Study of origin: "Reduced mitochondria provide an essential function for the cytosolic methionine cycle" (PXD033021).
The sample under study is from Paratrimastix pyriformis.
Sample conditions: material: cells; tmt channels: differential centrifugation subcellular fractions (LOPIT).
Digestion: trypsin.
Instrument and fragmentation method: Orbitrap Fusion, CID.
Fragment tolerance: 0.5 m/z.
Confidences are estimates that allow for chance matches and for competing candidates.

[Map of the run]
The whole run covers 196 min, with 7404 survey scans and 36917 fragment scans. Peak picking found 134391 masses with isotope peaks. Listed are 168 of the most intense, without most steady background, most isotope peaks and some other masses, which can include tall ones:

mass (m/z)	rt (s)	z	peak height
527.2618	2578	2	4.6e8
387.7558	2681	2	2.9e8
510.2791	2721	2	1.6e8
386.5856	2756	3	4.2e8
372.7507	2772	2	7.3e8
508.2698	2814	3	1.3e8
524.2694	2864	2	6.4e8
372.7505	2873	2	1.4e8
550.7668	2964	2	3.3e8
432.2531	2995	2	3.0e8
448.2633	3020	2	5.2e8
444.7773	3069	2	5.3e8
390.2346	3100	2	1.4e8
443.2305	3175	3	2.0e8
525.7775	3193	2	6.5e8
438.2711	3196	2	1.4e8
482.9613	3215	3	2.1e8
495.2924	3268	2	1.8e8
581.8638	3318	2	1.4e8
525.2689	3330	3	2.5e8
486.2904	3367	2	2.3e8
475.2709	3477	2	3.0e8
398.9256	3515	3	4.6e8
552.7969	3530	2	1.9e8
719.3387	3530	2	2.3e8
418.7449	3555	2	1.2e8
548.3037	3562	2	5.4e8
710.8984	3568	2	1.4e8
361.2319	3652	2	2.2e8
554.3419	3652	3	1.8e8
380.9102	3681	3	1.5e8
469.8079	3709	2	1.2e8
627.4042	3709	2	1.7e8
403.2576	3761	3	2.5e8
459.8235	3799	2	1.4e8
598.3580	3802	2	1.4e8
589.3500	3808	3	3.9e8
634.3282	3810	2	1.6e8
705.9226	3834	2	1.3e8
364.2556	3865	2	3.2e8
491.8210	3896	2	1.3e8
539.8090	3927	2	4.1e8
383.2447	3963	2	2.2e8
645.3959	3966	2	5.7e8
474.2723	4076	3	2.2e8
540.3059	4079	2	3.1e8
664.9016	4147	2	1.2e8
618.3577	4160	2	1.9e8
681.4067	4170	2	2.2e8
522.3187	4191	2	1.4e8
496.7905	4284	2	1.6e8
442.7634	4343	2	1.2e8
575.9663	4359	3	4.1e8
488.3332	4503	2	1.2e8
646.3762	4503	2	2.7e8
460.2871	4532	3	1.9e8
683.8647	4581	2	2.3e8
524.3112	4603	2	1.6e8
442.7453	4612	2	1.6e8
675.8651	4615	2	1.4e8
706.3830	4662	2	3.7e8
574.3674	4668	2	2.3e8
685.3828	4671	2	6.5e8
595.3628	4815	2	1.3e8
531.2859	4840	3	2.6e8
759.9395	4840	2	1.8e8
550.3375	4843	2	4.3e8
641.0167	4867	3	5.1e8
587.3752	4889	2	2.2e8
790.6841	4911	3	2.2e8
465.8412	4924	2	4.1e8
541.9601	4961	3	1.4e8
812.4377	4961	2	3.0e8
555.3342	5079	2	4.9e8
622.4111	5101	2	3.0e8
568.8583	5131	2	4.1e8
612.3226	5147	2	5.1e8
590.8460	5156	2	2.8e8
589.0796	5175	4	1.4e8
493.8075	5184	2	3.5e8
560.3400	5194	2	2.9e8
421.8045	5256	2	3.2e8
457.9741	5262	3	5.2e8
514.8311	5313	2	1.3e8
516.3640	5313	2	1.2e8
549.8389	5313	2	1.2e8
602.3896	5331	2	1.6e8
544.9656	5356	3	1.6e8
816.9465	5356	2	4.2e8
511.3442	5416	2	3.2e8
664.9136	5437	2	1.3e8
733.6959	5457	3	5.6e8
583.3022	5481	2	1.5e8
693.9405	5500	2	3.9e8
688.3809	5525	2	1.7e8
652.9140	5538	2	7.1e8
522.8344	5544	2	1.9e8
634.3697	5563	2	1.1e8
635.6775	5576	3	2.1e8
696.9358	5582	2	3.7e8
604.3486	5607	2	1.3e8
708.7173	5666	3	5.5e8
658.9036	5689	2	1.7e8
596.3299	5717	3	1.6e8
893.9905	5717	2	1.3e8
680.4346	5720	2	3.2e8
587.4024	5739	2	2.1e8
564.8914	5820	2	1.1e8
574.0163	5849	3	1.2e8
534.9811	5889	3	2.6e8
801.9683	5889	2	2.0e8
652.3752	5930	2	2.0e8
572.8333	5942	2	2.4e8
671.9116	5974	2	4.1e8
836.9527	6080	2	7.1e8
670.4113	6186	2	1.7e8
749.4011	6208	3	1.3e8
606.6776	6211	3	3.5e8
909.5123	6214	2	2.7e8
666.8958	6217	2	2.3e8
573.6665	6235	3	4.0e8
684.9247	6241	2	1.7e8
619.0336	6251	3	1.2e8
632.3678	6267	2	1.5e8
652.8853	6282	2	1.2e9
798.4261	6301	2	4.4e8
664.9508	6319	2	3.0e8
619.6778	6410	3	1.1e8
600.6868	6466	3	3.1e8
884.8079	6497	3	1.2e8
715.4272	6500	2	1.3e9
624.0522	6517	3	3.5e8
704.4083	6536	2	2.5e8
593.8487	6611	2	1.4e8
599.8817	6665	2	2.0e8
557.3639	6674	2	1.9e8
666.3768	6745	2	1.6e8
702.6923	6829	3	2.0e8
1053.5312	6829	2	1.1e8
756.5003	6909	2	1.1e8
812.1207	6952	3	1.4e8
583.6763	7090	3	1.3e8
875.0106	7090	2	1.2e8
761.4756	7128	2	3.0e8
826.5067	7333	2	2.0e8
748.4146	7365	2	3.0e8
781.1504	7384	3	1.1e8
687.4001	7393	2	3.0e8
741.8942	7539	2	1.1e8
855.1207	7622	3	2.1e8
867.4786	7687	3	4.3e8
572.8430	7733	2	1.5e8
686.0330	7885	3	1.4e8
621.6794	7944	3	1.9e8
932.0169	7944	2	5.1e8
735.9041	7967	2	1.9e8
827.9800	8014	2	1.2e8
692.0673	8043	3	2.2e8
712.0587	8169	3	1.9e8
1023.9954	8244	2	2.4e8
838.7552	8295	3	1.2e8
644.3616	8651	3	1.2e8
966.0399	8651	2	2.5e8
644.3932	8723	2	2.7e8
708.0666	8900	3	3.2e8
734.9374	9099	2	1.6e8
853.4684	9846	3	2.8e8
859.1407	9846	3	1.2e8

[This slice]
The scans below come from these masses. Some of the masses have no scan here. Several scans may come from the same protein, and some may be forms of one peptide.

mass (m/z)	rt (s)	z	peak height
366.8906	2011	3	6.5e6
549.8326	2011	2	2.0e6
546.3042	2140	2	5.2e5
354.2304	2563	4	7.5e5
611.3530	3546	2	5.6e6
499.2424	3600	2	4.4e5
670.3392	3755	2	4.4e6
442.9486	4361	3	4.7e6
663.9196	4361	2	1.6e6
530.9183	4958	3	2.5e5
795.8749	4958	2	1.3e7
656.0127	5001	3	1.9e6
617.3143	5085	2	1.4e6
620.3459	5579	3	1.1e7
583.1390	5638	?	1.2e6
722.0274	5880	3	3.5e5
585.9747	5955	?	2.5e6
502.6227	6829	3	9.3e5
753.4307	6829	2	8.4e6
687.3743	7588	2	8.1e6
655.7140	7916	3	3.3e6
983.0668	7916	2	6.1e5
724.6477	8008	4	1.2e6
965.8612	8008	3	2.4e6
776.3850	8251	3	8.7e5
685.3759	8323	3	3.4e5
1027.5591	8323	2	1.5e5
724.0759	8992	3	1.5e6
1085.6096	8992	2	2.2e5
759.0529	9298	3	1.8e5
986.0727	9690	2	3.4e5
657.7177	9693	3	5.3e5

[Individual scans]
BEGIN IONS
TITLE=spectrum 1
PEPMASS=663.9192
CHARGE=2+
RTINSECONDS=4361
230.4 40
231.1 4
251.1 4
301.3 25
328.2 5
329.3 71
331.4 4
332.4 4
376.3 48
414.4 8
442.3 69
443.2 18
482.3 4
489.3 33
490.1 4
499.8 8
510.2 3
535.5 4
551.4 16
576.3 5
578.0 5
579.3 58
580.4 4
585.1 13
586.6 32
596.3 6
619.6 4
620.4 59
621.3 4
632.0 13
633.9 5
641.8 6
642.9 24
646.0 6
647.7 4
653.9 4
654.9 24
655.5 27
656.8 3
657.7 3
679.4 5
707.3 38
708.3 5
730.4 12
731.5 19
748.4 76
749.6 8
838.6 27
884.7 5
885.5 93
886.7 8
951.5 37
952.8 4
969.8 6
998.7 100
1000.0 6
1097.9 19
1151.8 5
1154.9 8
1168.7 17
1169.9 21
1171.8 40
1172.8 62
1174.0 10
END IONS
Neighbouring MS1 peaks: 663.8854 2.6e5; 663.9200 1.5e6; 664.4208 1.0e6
Assignments: 376.3 [y1 +K(+229.16)], 489.3 [y2 +L], 620.4 [y3 +M], 748.4 [y4 +Q], 885.5 [y5 +H], 998.7 [y6 +L], 499.8 [y6²⁺], 329.3 [b1 +(+229.16)-V], 442.3 [b2 +L], 579.3 [b3 +H], 707.3 [b4 +Q], 838.6 [b5 +M], 951.5 [b6 +L], 730.4 [y4-H2O], 731.5 [y4-NH3], 301.3 [a1], 414.4 [a2], 551.4 [a3], 679.4 [a4], 654.9 [parent-H2O²⁺], 443.2 [b2 M+1], 580.4 [b3 M+1], 621.3 [y3 M+1], 708.3 [b4 M+1], 749.6 [y4 M+1], 886.7 [y5 M+1]
Interpretation: (+229.16)-VLHQMLK(+229.16)
Estimated confidence: near certain
Protein: RING-type domain-containing protein (PAPYR_2627, A0ABQ8UUW8)

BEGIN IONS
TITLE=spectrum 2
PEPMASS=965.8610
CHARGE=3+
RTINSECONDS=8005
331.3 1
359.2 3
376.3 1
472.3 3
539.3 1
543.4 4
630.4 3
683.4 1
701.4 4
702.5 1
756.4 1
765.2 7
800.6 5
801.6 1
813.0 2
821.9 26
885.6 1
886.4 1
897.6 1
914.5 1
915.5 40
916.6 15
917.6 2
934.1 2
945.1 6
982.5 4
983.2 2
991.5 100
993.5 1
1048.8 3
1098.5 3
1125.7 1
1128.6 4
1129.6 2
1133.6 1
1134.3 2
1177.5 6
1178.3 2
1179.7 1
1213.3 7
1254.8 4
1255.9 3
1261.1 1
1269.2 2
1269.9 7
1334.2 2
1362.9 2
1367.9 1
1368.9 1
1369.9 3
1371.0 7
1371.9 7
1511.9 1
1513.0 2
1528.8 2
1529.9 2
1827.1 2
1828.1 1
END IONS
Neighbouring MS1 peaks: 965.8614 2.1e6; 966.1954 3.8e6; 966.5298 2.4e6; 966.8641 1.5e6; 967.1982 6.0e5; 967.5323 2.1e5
Assignments: 1128.6 [y8], 1528.8 [y11 +PFR], 765.2 [y11²⁺], 821.9 [y12²⁺ +I], 991.5 [y15²⁺ +PIE], 1048.8 [y16²⁺ +D], 359.2 [b1 +(+229.16)-E], 472.3 [b2 +L], 543.4 [b3 +A], 630.4 [b4 +S], 701.4 [b5 +A], 800.6 [b6 +V], 915.5 [b7 +D], 1125.7 [b9 +PI], 1254.8 [b10 +E], 702.5 [b5 M+1], 801.6 [b6 M+1], 916.6 [b7 M+1], 1129.6 [y8 M+1], 1255.9 [b10 M+1]
Interpretation: (+229.16)-ELASAVDPIEIPFRPGNSSFYK(+229.16)
Estimated confidence: near certain
Protein: RING-type domain-containing protein (PAPYR_2627, A0ABQ8UUW8)

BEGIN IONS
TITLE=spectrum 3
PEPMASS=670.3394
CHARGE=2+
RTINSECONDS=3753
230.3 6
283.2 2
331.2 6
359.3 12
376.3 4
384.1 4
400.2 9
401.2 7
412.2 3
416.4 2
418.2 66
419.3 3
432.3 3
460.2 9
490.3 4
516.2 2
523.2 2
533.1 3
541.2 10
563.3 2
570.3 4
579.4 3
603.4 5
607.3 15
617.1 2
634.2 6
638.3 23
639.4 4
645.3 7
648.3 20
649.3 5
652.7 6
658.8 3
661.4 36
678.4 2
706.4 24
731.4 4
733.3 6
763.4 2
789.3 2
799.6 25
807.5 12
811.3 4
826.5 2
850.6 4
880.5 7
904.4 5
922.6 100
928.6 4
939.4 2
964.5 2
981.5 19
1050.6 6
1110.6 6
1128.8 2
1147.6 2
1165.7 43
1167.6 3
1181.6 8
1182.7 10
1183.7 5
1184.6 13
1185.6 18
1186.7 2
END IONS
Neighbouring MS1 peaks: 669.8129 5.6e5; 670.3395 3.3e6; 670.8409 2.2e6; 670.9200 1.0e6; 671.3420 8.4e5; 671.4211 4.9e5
Assignments: 418.2 [y3 +QDR], 533.1 [y4 +D], 634.2 [y5 +T], 733.3 [y6 +V], 880.5 [y7 +F], 981.5 [y8 +T], 359.3 [b1 +(+229.16)-E], 460.2 [b2 +T], 607.3 [b3 +F], 706.4 [b4 +V], 807.5 [b5 +T], 922.6 [b6 +D], 1050.6 [b7 +Q], 1165.7 [b8 +D], 400.2 [y3-H2O], 516.2 [y4-NH3], 964.5 [y8-NH3], 789.3 [b5-H2O], 904.4 [b6-H2O], 1147.6 [b8-H2O], 331.2 [a1], 432.3 [a2], 579.4 [a3], 661.4 [parent-H2O²⁺], 419.3 [y3 M+1]
Interpretation: (+229.16)-ETFVTDQDR
Estimated confidence: near certain
Protein: RING-type domain-containing protein (PAPYR_2627, A0ABQ8UUW8)

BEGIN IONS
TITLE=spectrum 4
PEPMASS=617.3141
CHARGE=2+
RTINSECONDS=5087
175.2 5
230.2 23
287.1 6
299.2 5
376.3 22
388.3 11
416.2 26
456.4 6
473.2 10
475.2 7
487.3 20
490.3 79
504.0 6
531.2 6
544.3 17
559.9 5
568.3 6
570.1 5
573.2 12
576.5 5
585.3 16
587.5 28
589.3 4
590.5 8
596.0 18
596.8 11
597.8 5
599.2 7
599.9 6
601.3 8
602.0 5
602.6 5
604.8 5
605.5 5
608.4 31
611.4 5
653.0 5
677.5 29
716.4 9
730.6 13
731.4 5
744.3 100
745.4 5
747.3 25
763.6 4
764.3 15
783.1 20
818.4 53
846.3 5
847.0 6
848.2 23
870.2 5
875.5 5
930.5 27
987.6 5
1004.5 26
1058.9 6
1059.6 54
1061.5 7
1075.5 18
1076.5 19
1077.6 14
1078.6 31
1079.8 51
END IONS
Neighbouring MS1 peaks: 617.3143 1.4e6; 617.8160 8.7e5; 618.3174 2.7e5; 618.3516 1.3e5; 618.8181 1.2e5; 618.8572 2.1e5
Assignments: 175.2 [y1 +R], 490.3 [y3 +WE], 747.3 [y6 +GAE], 818.4 [y7 +A], 416.2 [b1 +(+229.16)-W], 487.3 [b2 +A], 544.3 [b3 +G], 744.3 [b5 +AE], 930.5 [b6 +W], 1059.6 [b7 +E], 287.1 [y2-NH3], 473.2 [y3-NH3], 601.3 [y4-H2O], 388.3 [a1], 716.4 [a5], 608.4 [parent-H2O²⁺], 745.4 [b5 M+1]
Interpretation: (+229.16)-WAGAEWER
Estimated confidence: near certain
Protein: RING-type domain-containing protein (PAPYR_2627, A0ABQ8UUW8)

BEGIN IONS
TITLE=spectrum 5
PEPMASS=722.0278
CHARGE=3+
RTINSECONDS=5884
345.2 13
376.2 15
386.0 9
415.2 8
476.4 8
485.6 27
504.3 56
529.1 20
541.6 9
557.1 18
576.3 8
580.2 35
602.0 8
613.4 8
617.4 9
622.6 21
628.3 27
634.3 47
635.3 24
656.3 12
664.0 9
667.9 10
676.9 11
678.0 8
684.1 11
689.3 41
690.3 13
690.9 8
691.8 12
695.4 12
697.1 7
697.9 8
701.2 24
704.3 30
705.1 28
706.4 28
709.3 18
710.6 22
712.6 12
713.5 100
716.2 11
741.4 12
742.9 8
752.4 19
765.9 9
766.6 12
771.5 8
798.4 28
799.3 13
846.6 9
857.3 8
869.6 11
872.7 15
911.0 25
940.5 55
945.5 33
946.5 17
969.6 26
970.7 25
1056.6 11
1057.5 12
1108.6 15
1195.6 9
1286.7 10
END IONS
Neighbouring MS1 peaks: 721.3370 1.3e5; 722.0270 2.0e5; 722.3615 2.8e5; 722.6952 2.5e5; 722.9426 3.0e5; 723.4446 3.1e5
Assignments: 634.3 [y5], 771.5 [y6 +H], 969.6 [y8 +PT], 1056.6 [y9 +S], 529.1 [y9²⁺], 684.1 [y11²⁺ +FY], 712.6 [y12²⁺ +G], 345.2 [b1 +(+229.16)-D], 628.3 [b4 +PDA], 741.4 [b5 +I], 798.4 [b6 +G], 945.5 [b7 +F], 1108.6 [b8 +Y], 1195.6 [b9 +S], 765.9 [b12²⁺ +PTH], 476.4 [y8-H2O²⁺], 716.2 [parent-H2O³⁺], 635.3 [y5 M+1], 799.3 [b6 M+1], 946.5 [b7 M+1]
Interpretation: (+229.16)-DPDAIGFYSPTHPNFTR
Estimated confidence: near certain
Protein: RING-type domain-containing protein (PAPYR_2627, A0ABQ8UUW8)

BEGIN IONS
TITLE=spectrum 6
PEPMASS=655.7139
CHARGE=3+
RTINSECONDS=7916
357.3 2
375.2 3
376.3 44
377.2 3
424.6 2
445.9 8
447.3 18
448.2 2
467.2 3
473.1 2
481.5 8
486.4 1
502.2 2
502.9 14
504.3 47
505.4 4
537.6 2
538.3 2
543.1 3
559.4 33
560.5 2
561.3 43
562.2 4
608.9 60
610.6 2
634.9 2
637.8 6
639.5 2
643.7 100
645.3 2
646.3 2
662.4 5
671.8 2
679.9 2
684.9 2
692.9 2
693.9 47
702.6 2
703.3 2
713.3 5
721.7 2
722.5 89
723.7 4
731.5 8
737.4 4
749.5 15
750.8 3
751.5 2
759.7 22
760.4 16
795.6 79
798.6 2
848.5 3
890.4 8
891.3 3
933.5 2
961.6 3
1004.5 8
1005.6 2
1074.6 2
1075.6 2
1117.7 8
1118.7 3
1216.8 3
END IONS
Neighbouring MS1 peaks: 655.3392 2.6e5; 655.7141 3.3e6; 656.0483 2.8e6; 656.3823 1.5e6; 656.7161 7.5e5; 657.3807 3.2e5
Assignments: 376.3 [y1 +K(+229.16)], 447.3 [y2 +A], 504.3 [y3 +G], 561.3 [y4 +G], 662.4 [y5 +T], 749.5 [y6 +S], 375.2 [y6²⁺], 848.5 [y7 +V], 961.6 [y8 +I], 481.5 [y8²⁺], 737.4 [b4], 933.5 [b6 +PV], 1004.5 [b7 +A], 502.9 [b7²⁺], 1117.7 [b8 +I], 559.4 [b8²⁺], 608.9 [b9²⁺ +V], 759.7 [b13²⁺], 795.6 [b14²⁺ +A], 645.3 [y5-NH3], 643.7 [b10-H2O²⁺], 693.9 [b11-H2O²⁺], 722.5 [b12-H2O²⁺], 731.5 [b12²⁺ or y6-H2O], 377.2 [y1 M+1], 448.2 [y2 M+1], 505.4 [y3 M+1], 562.2 [y4 M+1], 1005.6 [b7 M+1], 1118.7 [b8 M+1]
Interpretation: (+229.16)-SFC(+57.02)LPVAIVSTGGAK(+229.16)
Estimated confidence: near certain
Protein: RING-type domain-containing protein (PAPYR_2627, A0ABQ8UUW8)

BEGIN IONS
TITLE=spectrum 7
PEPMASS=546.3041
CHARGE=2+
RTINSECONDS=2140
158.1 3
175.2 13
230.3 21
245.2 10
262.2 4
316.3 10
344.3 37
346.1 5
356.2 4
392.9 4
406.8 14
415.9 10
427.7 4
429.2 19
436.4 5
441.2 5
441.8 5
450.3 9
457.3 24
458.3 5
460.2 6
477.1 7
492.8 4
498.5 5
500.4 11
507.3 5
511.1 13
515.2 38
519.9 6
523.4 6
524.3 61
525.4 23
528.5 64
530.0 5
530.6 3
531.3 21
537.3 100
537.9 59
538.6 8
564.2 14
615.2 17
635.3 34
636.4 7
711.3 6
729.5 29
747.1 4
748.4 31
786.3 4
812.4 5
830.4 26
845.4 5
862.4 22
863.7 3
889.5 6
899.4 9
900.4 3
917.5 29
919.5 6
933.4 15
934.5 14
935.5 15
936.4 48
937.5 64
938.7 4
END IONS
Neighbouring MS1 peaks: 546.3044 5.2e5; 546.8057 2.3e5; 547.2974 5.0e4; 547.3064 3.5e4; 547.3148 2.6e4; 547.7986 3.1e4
Assignments: 175.2 [y1 +R], 262.2 [y2 +S], 477.1 [y4 +NT], 564.2 [y5 +S], 635.3 [y6 +A], 748.4 [y7 +L], 344.3 [b1 +(+229.16)-N], 457.3 [b2 +L], 528.5 [b3 +A], 615.2 [b4 +S], 729.5 [b5 +N], 830.4 [b6 +T], 917.5 [b7 +S], 158.1 [y1-NH3], 245.2 [y2-NH3], 346.1 [y3-NH3], 460.2 [y4-NH3], 230.3 [y4-H2O²⁺], 511.1 [b3-NH3], 711.3 [b5-H2O], 812.4 [b6-H2O], 899.4 [b7-H2O], 316.3 [a1], 429.2 [a2], 500.4 [a3], 889.5 [a7], 537.3 [parent-H2O²⁺], 458.3 [b2 M+1], 636.4 [y6 M+1]
Interpretation: (+229.16)-NLASNTSR
Estimated confidence: near certain
Protein: RING-type domain-containing protein (PAPYR_2627, A0ABQ8UUW8)

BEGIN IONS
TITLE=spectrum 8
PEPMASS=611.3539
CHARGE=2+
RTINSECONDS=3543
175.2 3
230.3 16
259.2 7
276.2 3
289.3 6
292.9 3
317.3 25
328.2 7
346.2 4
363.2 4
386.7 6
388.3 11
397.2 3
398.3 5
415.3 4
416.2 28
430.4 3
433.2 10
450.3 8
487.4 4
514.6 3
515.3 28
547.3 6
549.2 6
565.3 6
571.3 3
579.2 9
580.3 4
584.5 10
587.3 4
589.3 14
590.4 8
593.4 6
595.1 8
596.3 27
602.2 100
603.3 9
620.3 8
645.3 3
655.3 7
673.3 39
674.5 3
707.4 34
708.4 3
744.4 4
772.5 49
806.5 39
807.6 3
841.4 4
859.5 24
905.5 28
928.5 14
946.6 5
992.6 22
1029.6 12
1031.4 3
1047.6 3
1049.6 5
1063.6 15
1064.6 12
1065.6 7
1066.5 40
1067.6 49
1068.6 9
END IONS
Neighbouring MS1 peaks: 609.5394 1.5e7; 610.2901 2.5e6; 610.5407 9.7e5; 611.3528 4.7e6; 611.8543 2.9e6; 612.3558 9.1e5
Assignments: 175.2 [y1 +R], 276.2 [y2 +T], 363.2 [y3 +S], 450.3 [y4 +S], 549.2 [y5 +V], 620.3 [y6 +A], 707.4 [y7 +S], 806.5 [y8 +V], 905.5 [y9 +V], 317.3 [b1 +(+229.16)-S], 416.2 [b2 +V], 515.3 [b3 +V], 673.3 [b5 +SA], 772.5 [b6 +V], 859.5 [b7 +S], 946.6 [b8 +S], 1047.6 [b9 +T], 259.2 [y2-NH3], 346.2 [y3-NH3], 433.2 [y4-NH3], 398.3 [b2-H2O], 655.3 [b5-H2O], 841.4 [b7-H2O], 928.5 [b8-H2O], 1029.6 [b9-H2O], 289.3 [a1], 388.3 [a2], 487.4 [a3], 602.2 [parent-H2O²⁺], 708.4 [y7 M+1], 807.6 [y8 M+1]
Interpretation: (+229.16)-SVVSAVSSTR
Estimated confidence: near certain
Protein: RING-type domain-containing protein (PAPYR_2627, A0ABQ8UUW8)

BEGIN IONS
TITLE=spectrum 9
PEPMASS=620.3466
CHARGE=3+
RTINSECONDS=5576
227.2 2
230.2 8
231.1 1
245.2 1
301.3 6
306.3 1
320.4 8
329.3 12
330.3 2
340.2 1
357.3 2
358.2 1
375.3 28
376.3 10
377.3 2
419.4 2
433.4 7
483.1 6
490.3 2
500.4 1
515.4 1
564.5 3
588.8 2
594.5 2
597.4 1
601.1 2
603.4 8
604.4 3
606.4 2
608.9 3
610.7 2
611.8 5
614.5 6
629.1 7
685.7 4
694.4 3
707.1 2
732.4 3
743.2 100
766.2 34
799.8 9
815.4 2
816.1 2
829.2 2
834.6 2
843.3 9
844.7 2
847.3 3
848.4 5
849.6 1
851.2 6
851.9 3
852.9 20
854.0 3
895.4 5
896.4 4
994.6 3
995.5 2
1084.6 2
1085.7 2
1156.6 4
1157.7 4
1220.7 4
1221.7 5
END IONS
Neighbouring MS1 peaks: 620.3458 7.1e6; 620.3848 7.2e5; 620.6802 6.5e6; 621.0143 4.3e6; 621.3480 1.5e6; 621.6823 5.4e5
Assignments: 375.3 [y3 +LSR], 603.4 [y5 +LD], 732.4 [y6 +E], 895.4 [y7 +Y], 994.6 [y8 +V], 1220.7 [y10 +PE], 610.7 [y10²⁺], 766.2 [y13²⁺ +PGR], 329.3 [b1 +(+229.16)-V], 320.4 [b4²⁺ +PGR], 433.4 [b6²⁺ +PE], 564.5 [b8²⁺ +VY], 629.1 [b9²⁺ +E], 685.7 [b10²⁺ +L], 743.2 [b11²⁺ +D], 799.8 [b12²⁺ +L], 843.3 [b13²⁺ +S], 357.3 [y3-H2O], 848.4 [b6-NH3], 301.3 [a1], 614.5 [parent-H2O³⁺], 376.3 [y3 M+1], 604.4 [y5 M+1], 849.6 [b6-NH3 M+1], 896.4 [y7 M+1], 995.5 [y8 M+1]
Interpretation: (+229.16)-VPGRPEVYELDLSR
Estimated confidence: near certain
Protein: RING-type domain-containing protein (PAPYR_2627, A0ABQ8UUW8)

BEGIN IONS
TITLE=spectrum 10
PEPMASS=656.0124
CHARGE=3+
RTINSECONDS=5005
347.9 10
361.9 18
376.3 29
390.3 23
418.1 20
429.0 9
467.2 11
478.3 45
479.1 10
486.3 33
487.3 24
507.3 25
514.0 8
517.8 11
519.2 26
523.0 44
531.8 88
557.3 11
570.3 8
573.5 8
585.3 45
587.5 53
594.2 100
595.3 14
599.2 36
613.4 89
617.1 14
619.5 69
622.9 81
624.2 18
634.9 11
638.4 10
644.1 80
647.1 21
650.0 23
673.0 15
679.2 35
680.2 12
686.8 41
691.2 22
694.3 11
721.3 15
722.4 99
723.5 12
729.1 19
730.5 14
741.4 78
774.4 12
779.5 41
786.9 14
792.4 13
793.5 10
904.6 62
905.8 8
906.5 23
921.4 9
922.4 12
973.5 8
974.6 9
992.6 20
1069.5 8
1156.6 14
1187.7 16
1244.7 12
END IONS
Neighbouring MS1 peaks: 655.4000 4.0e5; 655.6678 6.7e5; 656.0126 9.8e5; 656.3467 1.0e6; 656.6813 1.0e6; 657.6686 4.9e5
Assignments: 376.3 [y1 +K(+229.16)], 507.3 [y2 +M], 741.4 [y4 +FS], 904.6 [y5 +Y], 1187.7 [y8 +PGE], 1244.7 [y9 +G], 622.9 [y9²⁺], 691.2 [y10²⁺ +H], 486.3 [b3 +(+229.16)-AGQ], 585.3 [b4 +V], 722.4 [b5 +H], 361.9 [b5²⁺], 779.5 [b6 +G], 390.3 [b6²⁺], 467.2 [b8²⁺ +PG], 531.8 [b9²⁺ +E], 613.4 [b10²⁺ +Y], 686.8 [b11²⁺ +F], 730.5 [b12²⁺ +S], 523.0 [b9-H2O²⁺], 786.9 [b13-H2O²⁺], 594.2 [y8²⁺ or y3], 650.0 [parent-H2O³⁺], 723.5 [b5 M+1]
Interpretation: (+229.16)-AGQVHGPGEYFSMK(+229.16)
Estimated confidence: near certain
Protein: RING-type domain-containing protein (PAPYR_2627, A0ABQ8UUW8)

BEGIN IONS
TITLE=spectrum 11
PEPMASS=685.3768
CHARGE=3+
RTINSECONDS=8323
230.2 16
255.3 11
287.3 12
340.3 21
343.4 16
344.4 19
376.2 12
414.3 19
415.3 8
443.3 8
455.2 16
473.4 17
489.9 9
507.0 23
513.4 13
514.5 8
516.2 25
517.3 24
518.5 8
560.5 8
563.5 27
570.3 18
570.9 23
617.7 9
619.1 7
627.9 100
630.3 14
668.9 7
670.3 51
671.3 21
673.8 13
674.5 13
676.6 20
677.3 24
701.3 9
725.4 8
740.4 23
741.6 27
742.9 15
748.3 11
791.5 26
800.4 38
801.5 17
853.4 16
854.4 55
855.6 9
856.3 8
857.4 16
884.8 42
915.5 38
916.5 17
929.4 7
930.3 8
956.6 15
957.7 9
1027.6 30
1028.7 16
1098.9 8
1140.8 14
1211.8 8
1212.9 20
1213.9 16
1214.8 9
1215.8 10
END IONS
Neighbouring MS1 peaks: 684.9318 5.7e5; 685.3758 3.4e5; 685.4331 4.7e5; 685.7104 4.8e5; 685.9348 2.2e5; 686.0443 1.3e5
Against scan 2, the neutral mass is about 841.45 Da lighter. Recurring here: that scan's b4, b5 and b7. Shifted by that mass, divided by the ion's charge: scan 2's y8 to 287.3 (y3 here), y11²⁺ to 344.4 (y6²⁺ here).
Assignments: 287.3 [y3 +PGN], 443.3 [y4 +R], 344.4 [y6²⁺ +PF], 929.4 [y8 +EI], 570.3 [y10²⁺ +PI], 677.3 [y12²⁺ +VD], 630.3 [b4], 701.3 [b5 +A], 915.5 [b7 +VD], 507.0 [b8²⁺ +P], 563.5 [b9²⁺ +I], 884.8 [b14²⁺], 670.3 [y6-NH3], 627.9 [y11²⁺ or b10²⁺], 800.4 [y7 or b6], 671.3 [y6-NH3 M+1], 916.5 [b7 M+1]
Interpretation: (+229.16)-ELASAVDPIEIPFRPGN
Estimated confidence: near certain
Protein: RING-type domain-containing protein (PAPYR_2627, A0ABQ8UUW8)

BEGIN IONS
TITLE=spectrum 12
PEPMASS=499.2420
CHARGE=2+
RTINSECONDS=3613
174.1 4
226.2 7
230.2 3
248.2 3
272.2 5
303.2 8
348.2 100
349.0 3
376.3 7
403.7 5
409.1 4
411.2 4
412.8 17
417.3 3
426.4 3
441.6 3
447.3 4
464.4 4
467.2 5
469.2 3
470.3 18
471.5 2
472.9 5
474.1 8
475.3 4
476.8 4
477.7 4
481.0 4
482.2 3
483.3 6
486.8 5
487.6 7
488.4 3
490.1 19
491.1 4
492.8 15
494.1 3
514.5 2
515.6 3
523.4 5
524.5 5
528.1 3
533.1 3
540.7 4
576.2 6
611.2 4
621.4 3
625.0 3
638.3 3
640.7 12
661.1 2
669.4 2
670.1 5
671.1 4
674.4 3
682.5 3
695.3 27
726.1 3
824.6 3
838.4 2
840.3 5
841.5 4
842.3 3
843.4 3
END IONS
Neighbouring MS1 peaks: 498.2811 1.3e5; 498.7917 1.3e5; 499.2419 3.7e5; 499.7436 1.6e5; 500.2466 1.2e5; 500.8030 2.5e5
Assignments: 272.2 [y2 +PR], 470.3 [y4 +PT], 695.3 [y6 +PQ], 348.2 [y6²⁺], 824.6 [y7 +E], 412.8 [y7²⁺], 174.1 [b1 +(+42.01)-M], 303.2 [b2 +E], 528.1 [b4 +PQ], 490.1 [parent-H2O²⁺]
Interpretation: (+42.01)-MEPQPTPR
Estimated confidence: very likely
Protein: RING-type domain-containing protein (PAPYR_2627, A0ABQ8UUW8)

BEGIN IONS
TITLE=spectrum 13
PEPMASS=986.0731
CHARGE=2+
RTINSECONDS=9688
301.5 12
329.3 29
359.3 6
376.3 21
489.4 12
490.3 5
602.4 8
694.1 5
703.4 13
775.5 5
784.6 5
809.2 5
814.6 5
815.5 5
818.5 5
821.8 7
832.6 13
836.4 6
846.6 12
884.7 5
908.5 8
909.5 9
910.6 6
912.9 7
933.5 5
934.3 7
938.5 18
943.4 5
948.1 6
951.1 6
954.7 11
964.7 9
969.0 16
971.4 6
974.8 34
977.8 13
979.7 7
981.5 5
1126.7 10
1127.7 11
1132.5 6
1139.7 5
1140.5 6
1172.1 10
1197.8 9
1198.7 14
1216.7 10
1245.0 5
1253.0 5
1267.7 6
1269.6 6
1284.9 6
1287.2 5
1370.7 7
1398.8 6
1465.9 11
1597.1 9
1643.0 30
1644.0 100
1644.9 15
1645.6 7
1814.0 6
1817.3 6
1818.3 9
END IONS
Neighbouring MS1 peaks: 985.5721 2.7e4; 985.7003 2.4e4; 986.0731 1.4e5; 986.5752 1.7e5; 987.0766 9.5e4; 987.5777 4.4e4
Assignments: 376.3 [y1 +K(+229.16)], 489.4 [y2 +L], 602.4 [y3 +I], 703.4 [y4 +T], 832.6 [y5 +E], 979.7 [y6 +F], 1126.7 [y7 +F], 1197.8 [y8 +A], 1284.9 [y9 +S], 1398.8 [y10 +N], 1643.0 [y12 +PF], 329.3 [b1 +(+229.16)-V], 1139.7 [b8], 359.3 [y1-NH3], 814.6 [y5-H2O], 815.5 [y5-NH3], 1267.7 [y9-NH3], 974.8 [b7-H2O], 1465.9 [b11-NH3], 964.7 [a7], 490.3 [y2 M+1]
Interpretation: (+229.16)-VPFNSAFFETILK(+229.16)
Estimated confidence: near certain
Protein: RING-type domain-containing protein (PAPYR_2627, A0ABQ8UUW8)

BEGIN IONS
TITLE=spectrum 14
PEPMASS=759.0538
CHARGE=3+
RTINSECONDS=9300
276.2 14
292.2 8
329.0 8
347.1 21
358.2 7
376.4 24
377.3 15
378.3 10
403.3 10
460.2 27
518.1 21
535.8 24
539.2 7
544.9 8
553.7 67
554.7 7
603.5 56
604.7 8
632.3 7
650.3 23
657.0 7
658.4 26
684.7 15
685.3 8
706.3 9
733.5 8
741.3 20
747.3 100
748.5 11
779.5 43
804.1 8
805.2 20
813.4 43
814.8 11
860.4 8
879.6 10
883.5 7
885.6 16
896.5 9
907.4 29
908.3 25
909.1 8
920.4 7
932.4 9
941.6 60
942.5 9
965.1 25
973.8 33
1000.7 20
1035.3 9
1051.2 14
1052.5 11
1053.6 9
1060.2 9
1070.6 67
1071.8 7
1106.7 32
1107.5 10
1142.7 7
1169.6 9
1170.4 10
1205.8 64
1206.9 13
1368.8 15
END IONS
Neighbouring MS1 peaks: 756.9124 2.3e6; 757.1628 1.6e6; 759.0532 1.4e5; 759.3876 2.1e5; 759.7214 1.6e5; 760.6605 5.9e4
Assignments: 276.2 [y2 +TR], 347.1 [y3 +A], 460.2 [y4 +L], 650.3 [y5 +W(+3.99)], 779.5 [y6 +E], 907.4 [y7 +Q], 1070.6 [y8 +Y], 535.8 [y8²⁺], 1169.6 [y9 +V], 658.4 [b4], 920.4 [b6 +FD], 1035.3 [b7 +D], 1106.7 [b8 +A], 553.7 [b8²⁺], 1205.8 [b9 +V], 603.5 [b9²⁺], 1368.8 [b10 +Y], 684.7 [b10²⁺], 813.4 [b12²⁺ +QE], 965.1 [b14²⁺ +W(+3.99)L], 1000.7 [b15²⁺ +A], 1051.2 [b16²⁺ +T], 632.3 [y5-H2O], 544.9 [b8-H2O²⁺], 1107.5 [b8 M+1], 1206.9 [b9 M+1]
Interpretation: (+229.16)-SDLLFDDAVYQEW(+3.99)LATR
Estimated confidence: very likely
Protein: RING-type domain-containing protein (PAPYR_2627, A0ABQ8UUW8)

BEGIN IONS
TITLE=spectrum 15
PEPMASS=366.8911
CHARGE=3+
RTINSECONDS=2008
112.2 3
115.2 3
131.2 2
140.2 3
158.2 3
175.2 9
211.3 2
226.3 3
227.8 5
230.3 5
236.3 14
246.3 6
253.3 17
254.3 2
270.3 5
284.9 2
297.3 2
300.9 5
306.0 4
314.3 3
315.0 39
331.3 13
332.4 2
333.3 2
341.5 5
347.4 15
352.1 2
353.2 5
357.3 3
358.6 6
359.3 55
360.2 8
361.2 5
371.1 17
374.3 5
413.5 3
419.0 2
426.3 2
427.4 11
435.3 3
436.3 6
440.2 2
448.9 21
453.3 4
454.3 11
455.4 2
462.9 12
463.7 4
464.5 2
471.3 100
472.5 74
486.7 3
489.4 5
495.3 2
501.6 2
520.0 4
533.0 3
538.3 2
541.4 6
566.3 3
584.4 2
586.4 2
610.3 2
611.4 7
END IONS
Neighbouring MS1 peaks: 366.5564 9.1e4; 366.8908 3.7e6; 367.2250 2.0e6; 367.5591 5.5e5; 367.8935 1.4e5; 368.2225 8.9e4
Assignments: 175.2 [y1 +R], 246.3 [y2 +A], 374.3 [y3 +Q], 471.3 [y4 +P], 236.3 [y4²⁺], 314.3 [y5²⁺ +R], 371.1 [y6²⁺ +L], 359.3 [b1 +(+229.16)-E], 427.4 [b5²⁺], 462.9 [b6²⁺ +A], 158.2 [y1-NH3], 357.3 [y3-NH3], 331.3 [a1], 360.2 [b1 M+1]
Interpretation: (+229.16)-ELRPQAR
Estimated confidence: near certain
Protein: RING-type domain-containing protein (PAPYR_2627, A0ABQ8UUW8)

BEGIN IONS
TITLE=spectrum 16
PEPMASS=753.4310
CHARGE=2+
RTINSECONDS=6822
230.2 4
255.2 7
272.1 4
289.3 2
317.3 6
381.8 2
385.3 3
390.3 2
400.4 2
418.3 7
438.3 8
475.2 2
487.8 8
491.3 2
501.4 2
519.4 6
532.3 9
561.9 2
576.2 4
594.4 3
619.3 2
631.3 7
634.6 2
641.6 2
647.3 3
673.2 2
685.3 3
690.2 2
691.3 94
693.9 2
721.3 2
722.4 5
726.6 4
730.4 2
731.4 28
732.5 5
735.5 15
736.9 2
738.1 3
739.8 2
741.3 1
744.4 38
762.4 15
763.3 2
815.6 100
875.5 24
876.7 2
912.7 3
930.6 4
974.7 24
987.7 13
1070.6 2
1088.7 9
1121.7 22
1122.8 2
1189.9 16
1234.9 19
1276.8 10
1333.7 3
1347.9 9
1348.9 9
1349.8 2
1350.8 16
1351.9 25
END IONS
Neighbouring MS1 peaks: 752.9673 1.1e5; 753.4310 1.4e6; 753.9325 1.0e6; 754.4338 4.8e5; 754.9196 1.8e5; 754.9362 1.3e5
Assignments: 272.1 [y2 +PR], 385.3 [y3 +L], 532.3 [y4 +F], 631.3 [y5 +V], 815.6 [y7 +AL], 930.6 [y8 +D], 987.7 [y9 +G], 1088.7 [y10 +T], 1189.9 [y11 +T], 317.3 [b1 +(+229.16)-S], 418.3 [b2 +T], 519.4 [b3 +T], 576.2 [b4 +G], 691.3 [b5 +D], 762.4 [b6 +A], 875.5 [b7 +L], 974.7 [b8 +V], 1121.7 [b9 +F], 1234.9 [b10 +L], 255.2 [y2-NH3], 726.6 [y6-H2O], 912.7 [y8-H2O], 400.4 [b2-H2O], 501.4 [b3-H2O], 289.3 [a1], 491.3 [a3], 763.3 [b6 M+1], 1122.8 [b9 M+1]
Interpretation: (+229.16)-STTGDALVFLPR
Estimated confidence: near certain
Protein: RING-type domain-containing protein (PAPYR_2627, A0ABQ8UUW8)

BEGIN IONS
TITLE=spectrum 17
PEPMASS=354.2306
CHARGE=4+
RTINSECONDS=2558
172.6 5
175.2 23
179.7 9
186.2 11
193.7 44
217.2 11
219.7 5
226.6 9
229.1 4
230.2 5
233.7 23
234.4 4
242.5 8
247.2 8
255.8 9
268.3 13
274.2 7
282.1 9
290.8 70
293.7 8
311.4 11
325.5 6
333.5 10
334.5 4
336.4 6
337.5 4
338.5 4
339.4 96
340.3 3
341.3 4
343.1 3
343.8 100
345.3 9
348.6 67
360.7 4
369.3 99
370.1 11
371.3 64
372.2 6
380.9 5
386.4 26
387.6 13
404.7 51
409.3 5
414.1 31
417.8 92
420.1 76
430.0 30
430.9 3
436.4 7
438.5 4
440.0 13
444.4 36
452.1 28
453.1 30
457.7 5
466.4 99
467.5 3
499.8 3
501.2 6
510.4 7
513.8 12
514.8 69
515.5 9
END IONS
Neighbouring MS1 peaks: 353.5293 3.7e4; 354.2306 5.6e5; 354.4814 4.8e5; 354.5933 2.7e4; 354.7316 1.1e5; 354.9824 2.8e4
Assignments: 175.2 [y1 +R], 274.2 [y2 +V], 371.3 [y3 +P], 186.2 [y3²⁺], 369.3 [y6²⁺ +PLR], 417.8 [y7²⁺ +P], 466.4 [y8²⁺ +P], 514.8 [y9²⁺ +P], 343.8 [y9³⁺], 386.4 [b1 +(+229.16)-R], 193.7 [b1²⁺], 290.8 [b3²⁺ +PP], 339.4 [b4²⁺ +P], 444.4 [b6²⁺ +PL], 372.2 [y3 M+1]
Interpretation: (+229.16)-RPPPPLRPVR
Estimated confidence: near certain
Protein: RING-type domain-containing protein (PAPYR_2627, A0ABQ8UUW8)

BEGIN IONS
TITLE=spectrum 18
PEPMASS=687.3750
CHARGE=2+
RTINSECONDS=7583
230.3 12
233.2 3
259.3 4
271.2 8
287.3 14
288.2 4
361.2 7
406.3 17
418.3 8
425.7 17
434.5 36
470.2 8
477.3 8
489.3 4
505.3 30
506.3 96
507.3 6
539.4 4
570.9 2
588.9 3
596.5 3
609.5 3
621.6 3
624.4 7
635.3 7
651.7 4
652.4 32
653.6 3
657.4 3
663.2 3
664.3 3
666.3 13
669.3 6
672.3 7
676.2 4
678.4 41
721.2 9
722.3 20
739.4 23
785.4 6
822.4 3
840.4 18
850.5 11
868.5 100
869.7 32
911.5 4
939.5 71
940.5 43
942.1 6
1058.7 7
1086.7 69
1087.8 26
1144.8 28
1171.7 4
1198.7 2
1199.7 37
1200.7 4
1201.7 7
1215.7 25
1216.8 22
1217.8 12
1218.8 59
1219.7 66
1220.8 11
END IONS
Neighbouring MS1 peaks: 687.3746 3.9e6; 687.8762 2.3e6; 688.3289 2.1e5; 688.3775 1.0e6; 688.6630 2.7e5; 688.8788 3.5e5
Assignments: 288.2 [y2 +LR], 506.3 [y4 +AF], 635.3 [y5 +E], 722.3 [y6 +S], 940.5 [y8 +AF], 287.3 [b1 +(+229.16)-G], 434.5 [b2 +F], 505.3 [b3 +A], 652.4 [b4 +F], 739.4 [b5 +S], 868.5 [b6 +E], 939.5 [b7 +A], 1086.7 [b8 +F], 1199.7 [b9 +L], 271.2 [y2-NH3], 418.3 [y3-NH3], 489.3 [y4-NH3], 850.5 [b6-H2O], 259.3 [a1], 406.3 [a2], 477.3 [a3], 624.4 [a4], 840.4 [a6], 911.5 [a7], 1058.7 [a8], 1171.7 [a9], 678.4 [parent-H2O²⁺], 507.3 [y4 M+1], 1087.8 [b8 M+1], 1200.7 [b9 M+1]
Interpretation: (+229.16)-GFAFSEAFLR
Estimated confidence: near certain
Protein: RING-type domain-containing protein (PAPYR_2627, A0ABQ8UUW8)

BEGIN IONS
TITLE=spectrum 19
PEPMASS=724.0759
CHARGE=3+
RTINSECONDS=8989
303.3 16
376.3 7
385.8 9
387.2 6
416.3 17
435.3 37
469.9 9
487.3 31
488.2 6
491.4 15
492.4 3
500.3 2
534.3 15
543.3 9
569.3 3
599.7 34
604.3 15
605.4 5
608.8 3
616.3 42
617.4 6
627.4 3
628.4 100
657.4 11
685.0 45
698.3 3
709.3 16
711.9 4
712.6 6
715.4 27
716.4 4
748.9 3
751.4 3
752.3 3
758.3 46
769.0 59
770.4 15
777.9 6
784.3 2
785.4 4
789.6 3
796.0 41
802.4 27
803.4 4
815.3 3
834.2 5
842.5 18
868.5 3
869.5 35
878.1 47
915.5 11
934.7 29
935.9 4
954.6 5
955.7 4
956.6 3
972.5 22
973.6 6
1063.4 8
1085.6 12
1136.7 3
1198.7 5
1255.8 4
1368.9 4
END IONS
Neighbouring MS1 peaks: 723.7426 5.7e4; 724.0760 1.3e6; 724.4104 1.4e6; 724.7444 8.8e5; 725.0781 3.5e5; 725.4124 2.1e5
Assignments: 303.3 [y2 +QR], 416.3 [y3 +L], 487.3 [y4 +A], 616.3 [y5 +E], 715.4 [y6 +V], 802.4 [y7 +S], 915.5 [y8 +L], 972.5 [y9 +G], 543.3 [y10²⁺ +L], 657.4 [b4], 770.4 [b5 +L], 385.8 [b5²⁺], 869.5 [b6 +V], 435.3 [b6²⁺], 1198.7 [b9 +SEL], 599.7 [b9²⁺], 1255.8 [b10 +G], 628.4 [b10²⁺], 1368.9 [b11 +L], 685.0 [b11²⁺], 777.9 [b13²⁺ +SV], 842.5 [b14²⁺ +E], 878.1 [b15²⁺ +A], 934.7 [b16²⁺ +L], 785.4 [y7-NH3], 954.6 [y9-H2O], 769.0 [b13-H2O²⁺], 1085.6 [b8 or y10], 488.2 [y4 M+1], 617.4 [y5 M+1], 716.4 [y6 M+1], 803.4 [y7 M+1], 955.7 [y9-H2O M+1], 973.6 [y9 M+1]
Interpretation: (+229.16)-GC(+57.02)PILVSELGLSVEALQR
Estimated confidence: near certain
Protein: RING-type domain-containing protein (PAPYR_2627, A0ABQ8UUW8)

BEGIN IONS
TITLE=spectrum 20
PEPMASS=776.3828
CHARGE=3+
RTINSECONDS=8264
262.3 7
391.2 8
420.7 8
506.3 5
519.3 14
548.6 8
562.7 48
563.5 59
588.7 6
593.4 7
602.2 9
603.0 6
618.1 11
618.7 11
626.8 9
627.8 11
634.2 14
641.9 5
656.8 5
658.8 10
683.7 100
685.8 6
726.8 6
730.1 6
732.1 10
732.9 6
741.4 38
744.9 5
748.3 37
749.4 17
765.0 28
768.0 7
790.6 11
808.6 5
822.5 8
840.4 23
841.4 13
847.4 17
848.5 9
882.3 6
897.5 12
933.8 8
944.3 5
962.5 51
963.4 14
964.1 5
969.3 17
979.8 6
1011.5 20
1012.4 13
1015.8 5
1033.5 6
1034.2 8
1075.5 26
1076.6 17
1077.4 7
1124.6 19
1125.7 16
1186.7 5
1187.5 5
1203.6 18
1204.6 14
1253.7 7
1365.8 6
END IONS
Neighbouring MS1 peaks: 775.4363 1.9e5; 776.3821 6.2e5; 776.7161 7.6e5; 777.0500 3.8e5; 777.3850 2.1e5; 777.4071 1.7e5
Assignments: 262.3 [y2 +SR], 391.2 [y3 +E], 519.3 [y5 +GA], 634.2 [y6 +D], 748.3 [y7 +N], 847.4 [y8 +V], 962.5 [y9 +D], 1075.5 [y10 +L], 1203.6 [y11 +Q], 602.2 [y11²⁺], 658.8 [y12²⁺ +I], 744.9 [y14²⁺ +GN], 741.4 [b4], 840.4 [b5 +V], 897.5 [b6 +G], 1011.5 [b7 +N], 1124.6 [b8 +I], 562.7 [b8²⁺], 626.8 [b9²⁺ +Q], 1365.8 [b10 +L], 683.7 [b10²⁺], 790.6 [b12²⁺ +DV], 969.3 [b16²⁺], 1033.5 [b17²⁺ +E], 593.4 [y11-H2O²⁺], 618.1 [b9-H2O²⁺], 732.1 [b11-H2O²⁺], 749.4 [y7 M+1], 841.4 [b5 M+1], 848.5 [y8 M+1], 963.4 [y9 M+1], 1012.4 [b7 M+1], 1076.6 [y10 M+1], 1125.7 [b8 M+1], 1204.6 [y11 M+1]
Interpretation: (+229.16)-FC(+57.02)FGVGNIQLDVNDGAESR
Estimated confidence: near certain
Protein: RING-type domain-containing protein (PAPYR_2627, A0ABQ8UUW8)

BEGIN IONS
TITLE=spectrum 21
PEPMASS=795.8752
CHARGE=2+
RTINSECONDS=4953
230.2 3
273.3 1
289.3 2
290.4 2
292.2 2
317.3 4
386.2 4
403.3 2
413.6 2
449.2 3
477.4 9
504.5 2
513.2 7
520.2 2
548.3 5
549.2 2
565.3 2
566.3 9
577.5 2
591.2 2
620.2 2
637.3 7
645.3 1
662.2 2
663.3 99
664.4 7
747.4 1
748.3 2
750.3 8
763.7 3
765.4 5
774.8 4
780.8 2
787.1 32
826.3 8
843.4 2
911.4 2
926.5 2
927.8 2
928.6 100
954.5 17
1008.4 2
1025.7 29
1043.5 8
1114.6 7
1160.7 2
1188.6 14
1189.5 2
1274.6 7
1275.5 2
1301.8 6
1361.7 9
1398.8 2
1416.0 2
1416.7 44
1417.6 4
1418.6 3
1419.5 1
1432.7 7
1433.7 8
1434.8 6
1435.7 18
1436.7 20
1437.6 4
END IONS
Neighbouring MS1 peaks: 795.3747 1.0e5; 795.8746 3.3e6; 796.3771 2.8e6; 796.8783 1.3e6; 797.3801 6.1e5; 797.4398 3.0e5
Assignments: 403.3 [y3 +LDR], 566.3 [y4 +Y], 637.3 [y5 +A], 765.4 [y6 +Q], 928.6 [y7 +Y], 1043.5 [y8 +D], 1114.6 [y9 +A], 1274.6 [y10 +C(+57.02)], 317.3 [b1 +(+229.16)-S], 477.4 [b2 +C(+57.02)], 663.3 [b4 +AD], 826.3 [b5 +Y], 954.5 [b6 +Q], 1025.7 [b7 +A], 1188.6 [b8 +Y], 1301.8 [b9 +L], 1416.7 [b10 +D], 386.2 [y3-NH3], 748.3 [y6-NH3], 1398.8 [b10-H2O], 289.3 [a1], 449.2 [a2], 520.2 [a3], 926.5 [a6], 1160.7 [a8], 787.1 [parent-H2O²⁺], 664.4 [b4 M+1], 1189.5 [b8 M+1], 1275.5 [y10 M+1], 1417.6 [b10 M+1]
Interpretation: (+229.16)-SC(+57.02)ADYQAYLDR
Estimated confidence: near certain
Protein: RING-type domain-containing protein (PAPYR_2627, A0ABQ8UUW8)

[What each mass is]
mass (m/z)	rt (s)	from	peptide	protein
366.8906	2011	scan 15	(+229.16)-ELRPQAR	RING-type domain-containing protein (A0ABQ8UUW8)
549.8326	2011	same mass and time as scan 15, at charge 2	(+229.16)-ELRPQAR	RING-type domain-containing protein (A0ABQ8UUW8)
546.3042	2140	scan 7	(+229.16)-NLASNTSR	RING-type domain-containing protein (A0ABQ8UUW8)
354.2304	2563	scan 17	(+229.16)-RPPPPLRPVR	RING-type domain-containing protein (A0ABQ8UUW8)
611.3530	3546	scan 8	(+229.16)-SVVSAVSSTR	RING-type domain-containing protein (A0ABQ8UUW8)
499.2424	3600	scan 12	(+42.01)-MEPQPTPR	RING-type domain-containing protein (A0ABQ8UUW8)
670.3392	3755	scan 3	(+229.16)-ETFVTDQDR	RING-type domain-containing protein (A0ABQ8UUW8)
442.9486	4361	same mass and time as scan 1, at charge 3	(+229.16)-VLHQMLK(+229.16)	RING-type domain-containing protein (A0ABQ8UUW8)
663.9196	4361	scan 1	(+229.16)-VLHQMLK(+229.16)	RING-type domain-containing protein (A0ABQ8UUW8)
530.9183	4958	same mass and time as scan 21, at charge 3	(+229.16)-SC(+57.02)ADYQAYLDR	RING-type domain-containing protein (A0ABQ8UUW8)
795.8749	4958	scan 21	(+229.16)-SC(+57.02)ADYQAYLDR	RING-type domain-containing protein (A0ABQ8UUW8)
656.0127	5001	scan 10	(+229.16)-AGQVHGPGEYFSMK(+229.16)	RING-type domain-containing protein (A0ABQ8UUW8)
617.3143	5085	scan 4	(+229.16)-WAGAEWER	RING-type domain-containing protein (A0ABQ8UUW8)
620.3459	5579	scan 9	(+229.16)-VPGRPEVYELDLSR	RING-type domain-containing protein (A0ABQ8UUW8)
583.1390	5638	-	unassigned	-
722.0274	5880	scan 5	(+229.16)-DPDAIGFYSPTHPNFTR	RING-type domain-containing protein (A0ABQ8UUW8)
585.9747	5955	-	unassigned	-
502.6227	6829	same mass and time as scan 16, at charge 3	(+229.16)-STTGDALVFLPR	RING-type domain-containing protein (A0ABQ8UUW8)
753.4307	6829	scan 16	(+229.16)-STTGDALVFLPR	RING-type domain-containing protein (A0ABQ8UUW8)
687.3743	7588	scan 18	(+229.16)-GFAFSEAFLR	RING-type domain-containing protein (A0ABQ8UUW8)
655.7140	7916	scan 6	(+229.16)-SFC(+57.02)LPVAIVSTGGAK(+229.16)	RING-type domain-containing protein (A0ABQ8UUW8)
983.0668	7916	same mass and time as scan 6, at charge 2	(+229.16)-SFC(+57.02)LPVAIVSTGGAK(+229.16)	RING-type domain-containing protein (A0ABQ8UUW8)
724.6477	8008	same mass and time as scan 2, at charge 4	(+229.16)-ELASAVDPIEIPFRPGNSSFYK(+229.16)	RING-type domain-containing protein (A0ABQ8UUW8)
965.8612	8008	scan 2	(+229.16)-ELASAVDPIEIPFRPGNSSFYK(+229.16)	RING-type domain-containing protein (A0ABQ8UUW8)
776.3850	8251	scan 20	(+229.16)-FC(+57.02)FGVGNIQLDVNDGAESR	RING-type domain-containing protein (A0ABQ8UUW8)
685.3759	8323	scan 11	(+229.16)-ELASAVDPIEIPFRPGN	RING-type domain-containing protein (A0ABQ8UUW8)
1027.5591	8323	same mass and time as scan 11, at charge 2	(+229.16)-ELASAVDPIEIPFRPGN	RING-type domain-containing protein (A0ABQ8UUW8)
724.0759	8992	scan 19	(+229.16)-GC(+57.02)PILVSELGLSVEALQR	RING-type domain-containing protein (A0ABQ8UUW8)
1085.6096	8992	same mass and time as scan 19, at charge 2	(+229.16)-GC(+57.02)PILVSELGLSVEALQR	RING-type domain-containing protein (A0ABQ8UUW8)
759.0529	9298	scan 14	(+229.16)-SDLLFDDAVYQEW(+3.99)LATR	RING-type domain-containing protein (A0ABQ8UUW8)
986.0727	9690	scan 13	(+229.16)-VPFNSAFFETILK(+229.16)	RING-type domain-containing protein (A0ABQ8UUW8)
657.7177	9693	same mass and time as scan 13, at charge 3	(+229.16)-VPFNSAFFETILK(+229.16)	RING-type domain-containing protein (A0ABQ8UUW8)

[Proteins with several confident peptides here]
- Scans 1, 2, 3, 4, 5, 6, 7, 8, 9, 10, 11, 12, 13, 14, 15, 16, 17, 18, 19, 20 and 21: 21 peptides of RING-type domain-containing protein (PAPYR_2627, A0ABQ8UUW8). These scans cover residues 1-8, 38-50, 343-359, 416-425, 436-445, 524-533, 535-553, 785-801, 821-838, 1038-1056, 1270-1298, 1548-1558, 1623-1630, 1693-1706, 1750-1764, 1788-1796, 1975-1988 and 1993-2000 of its 2011 residues.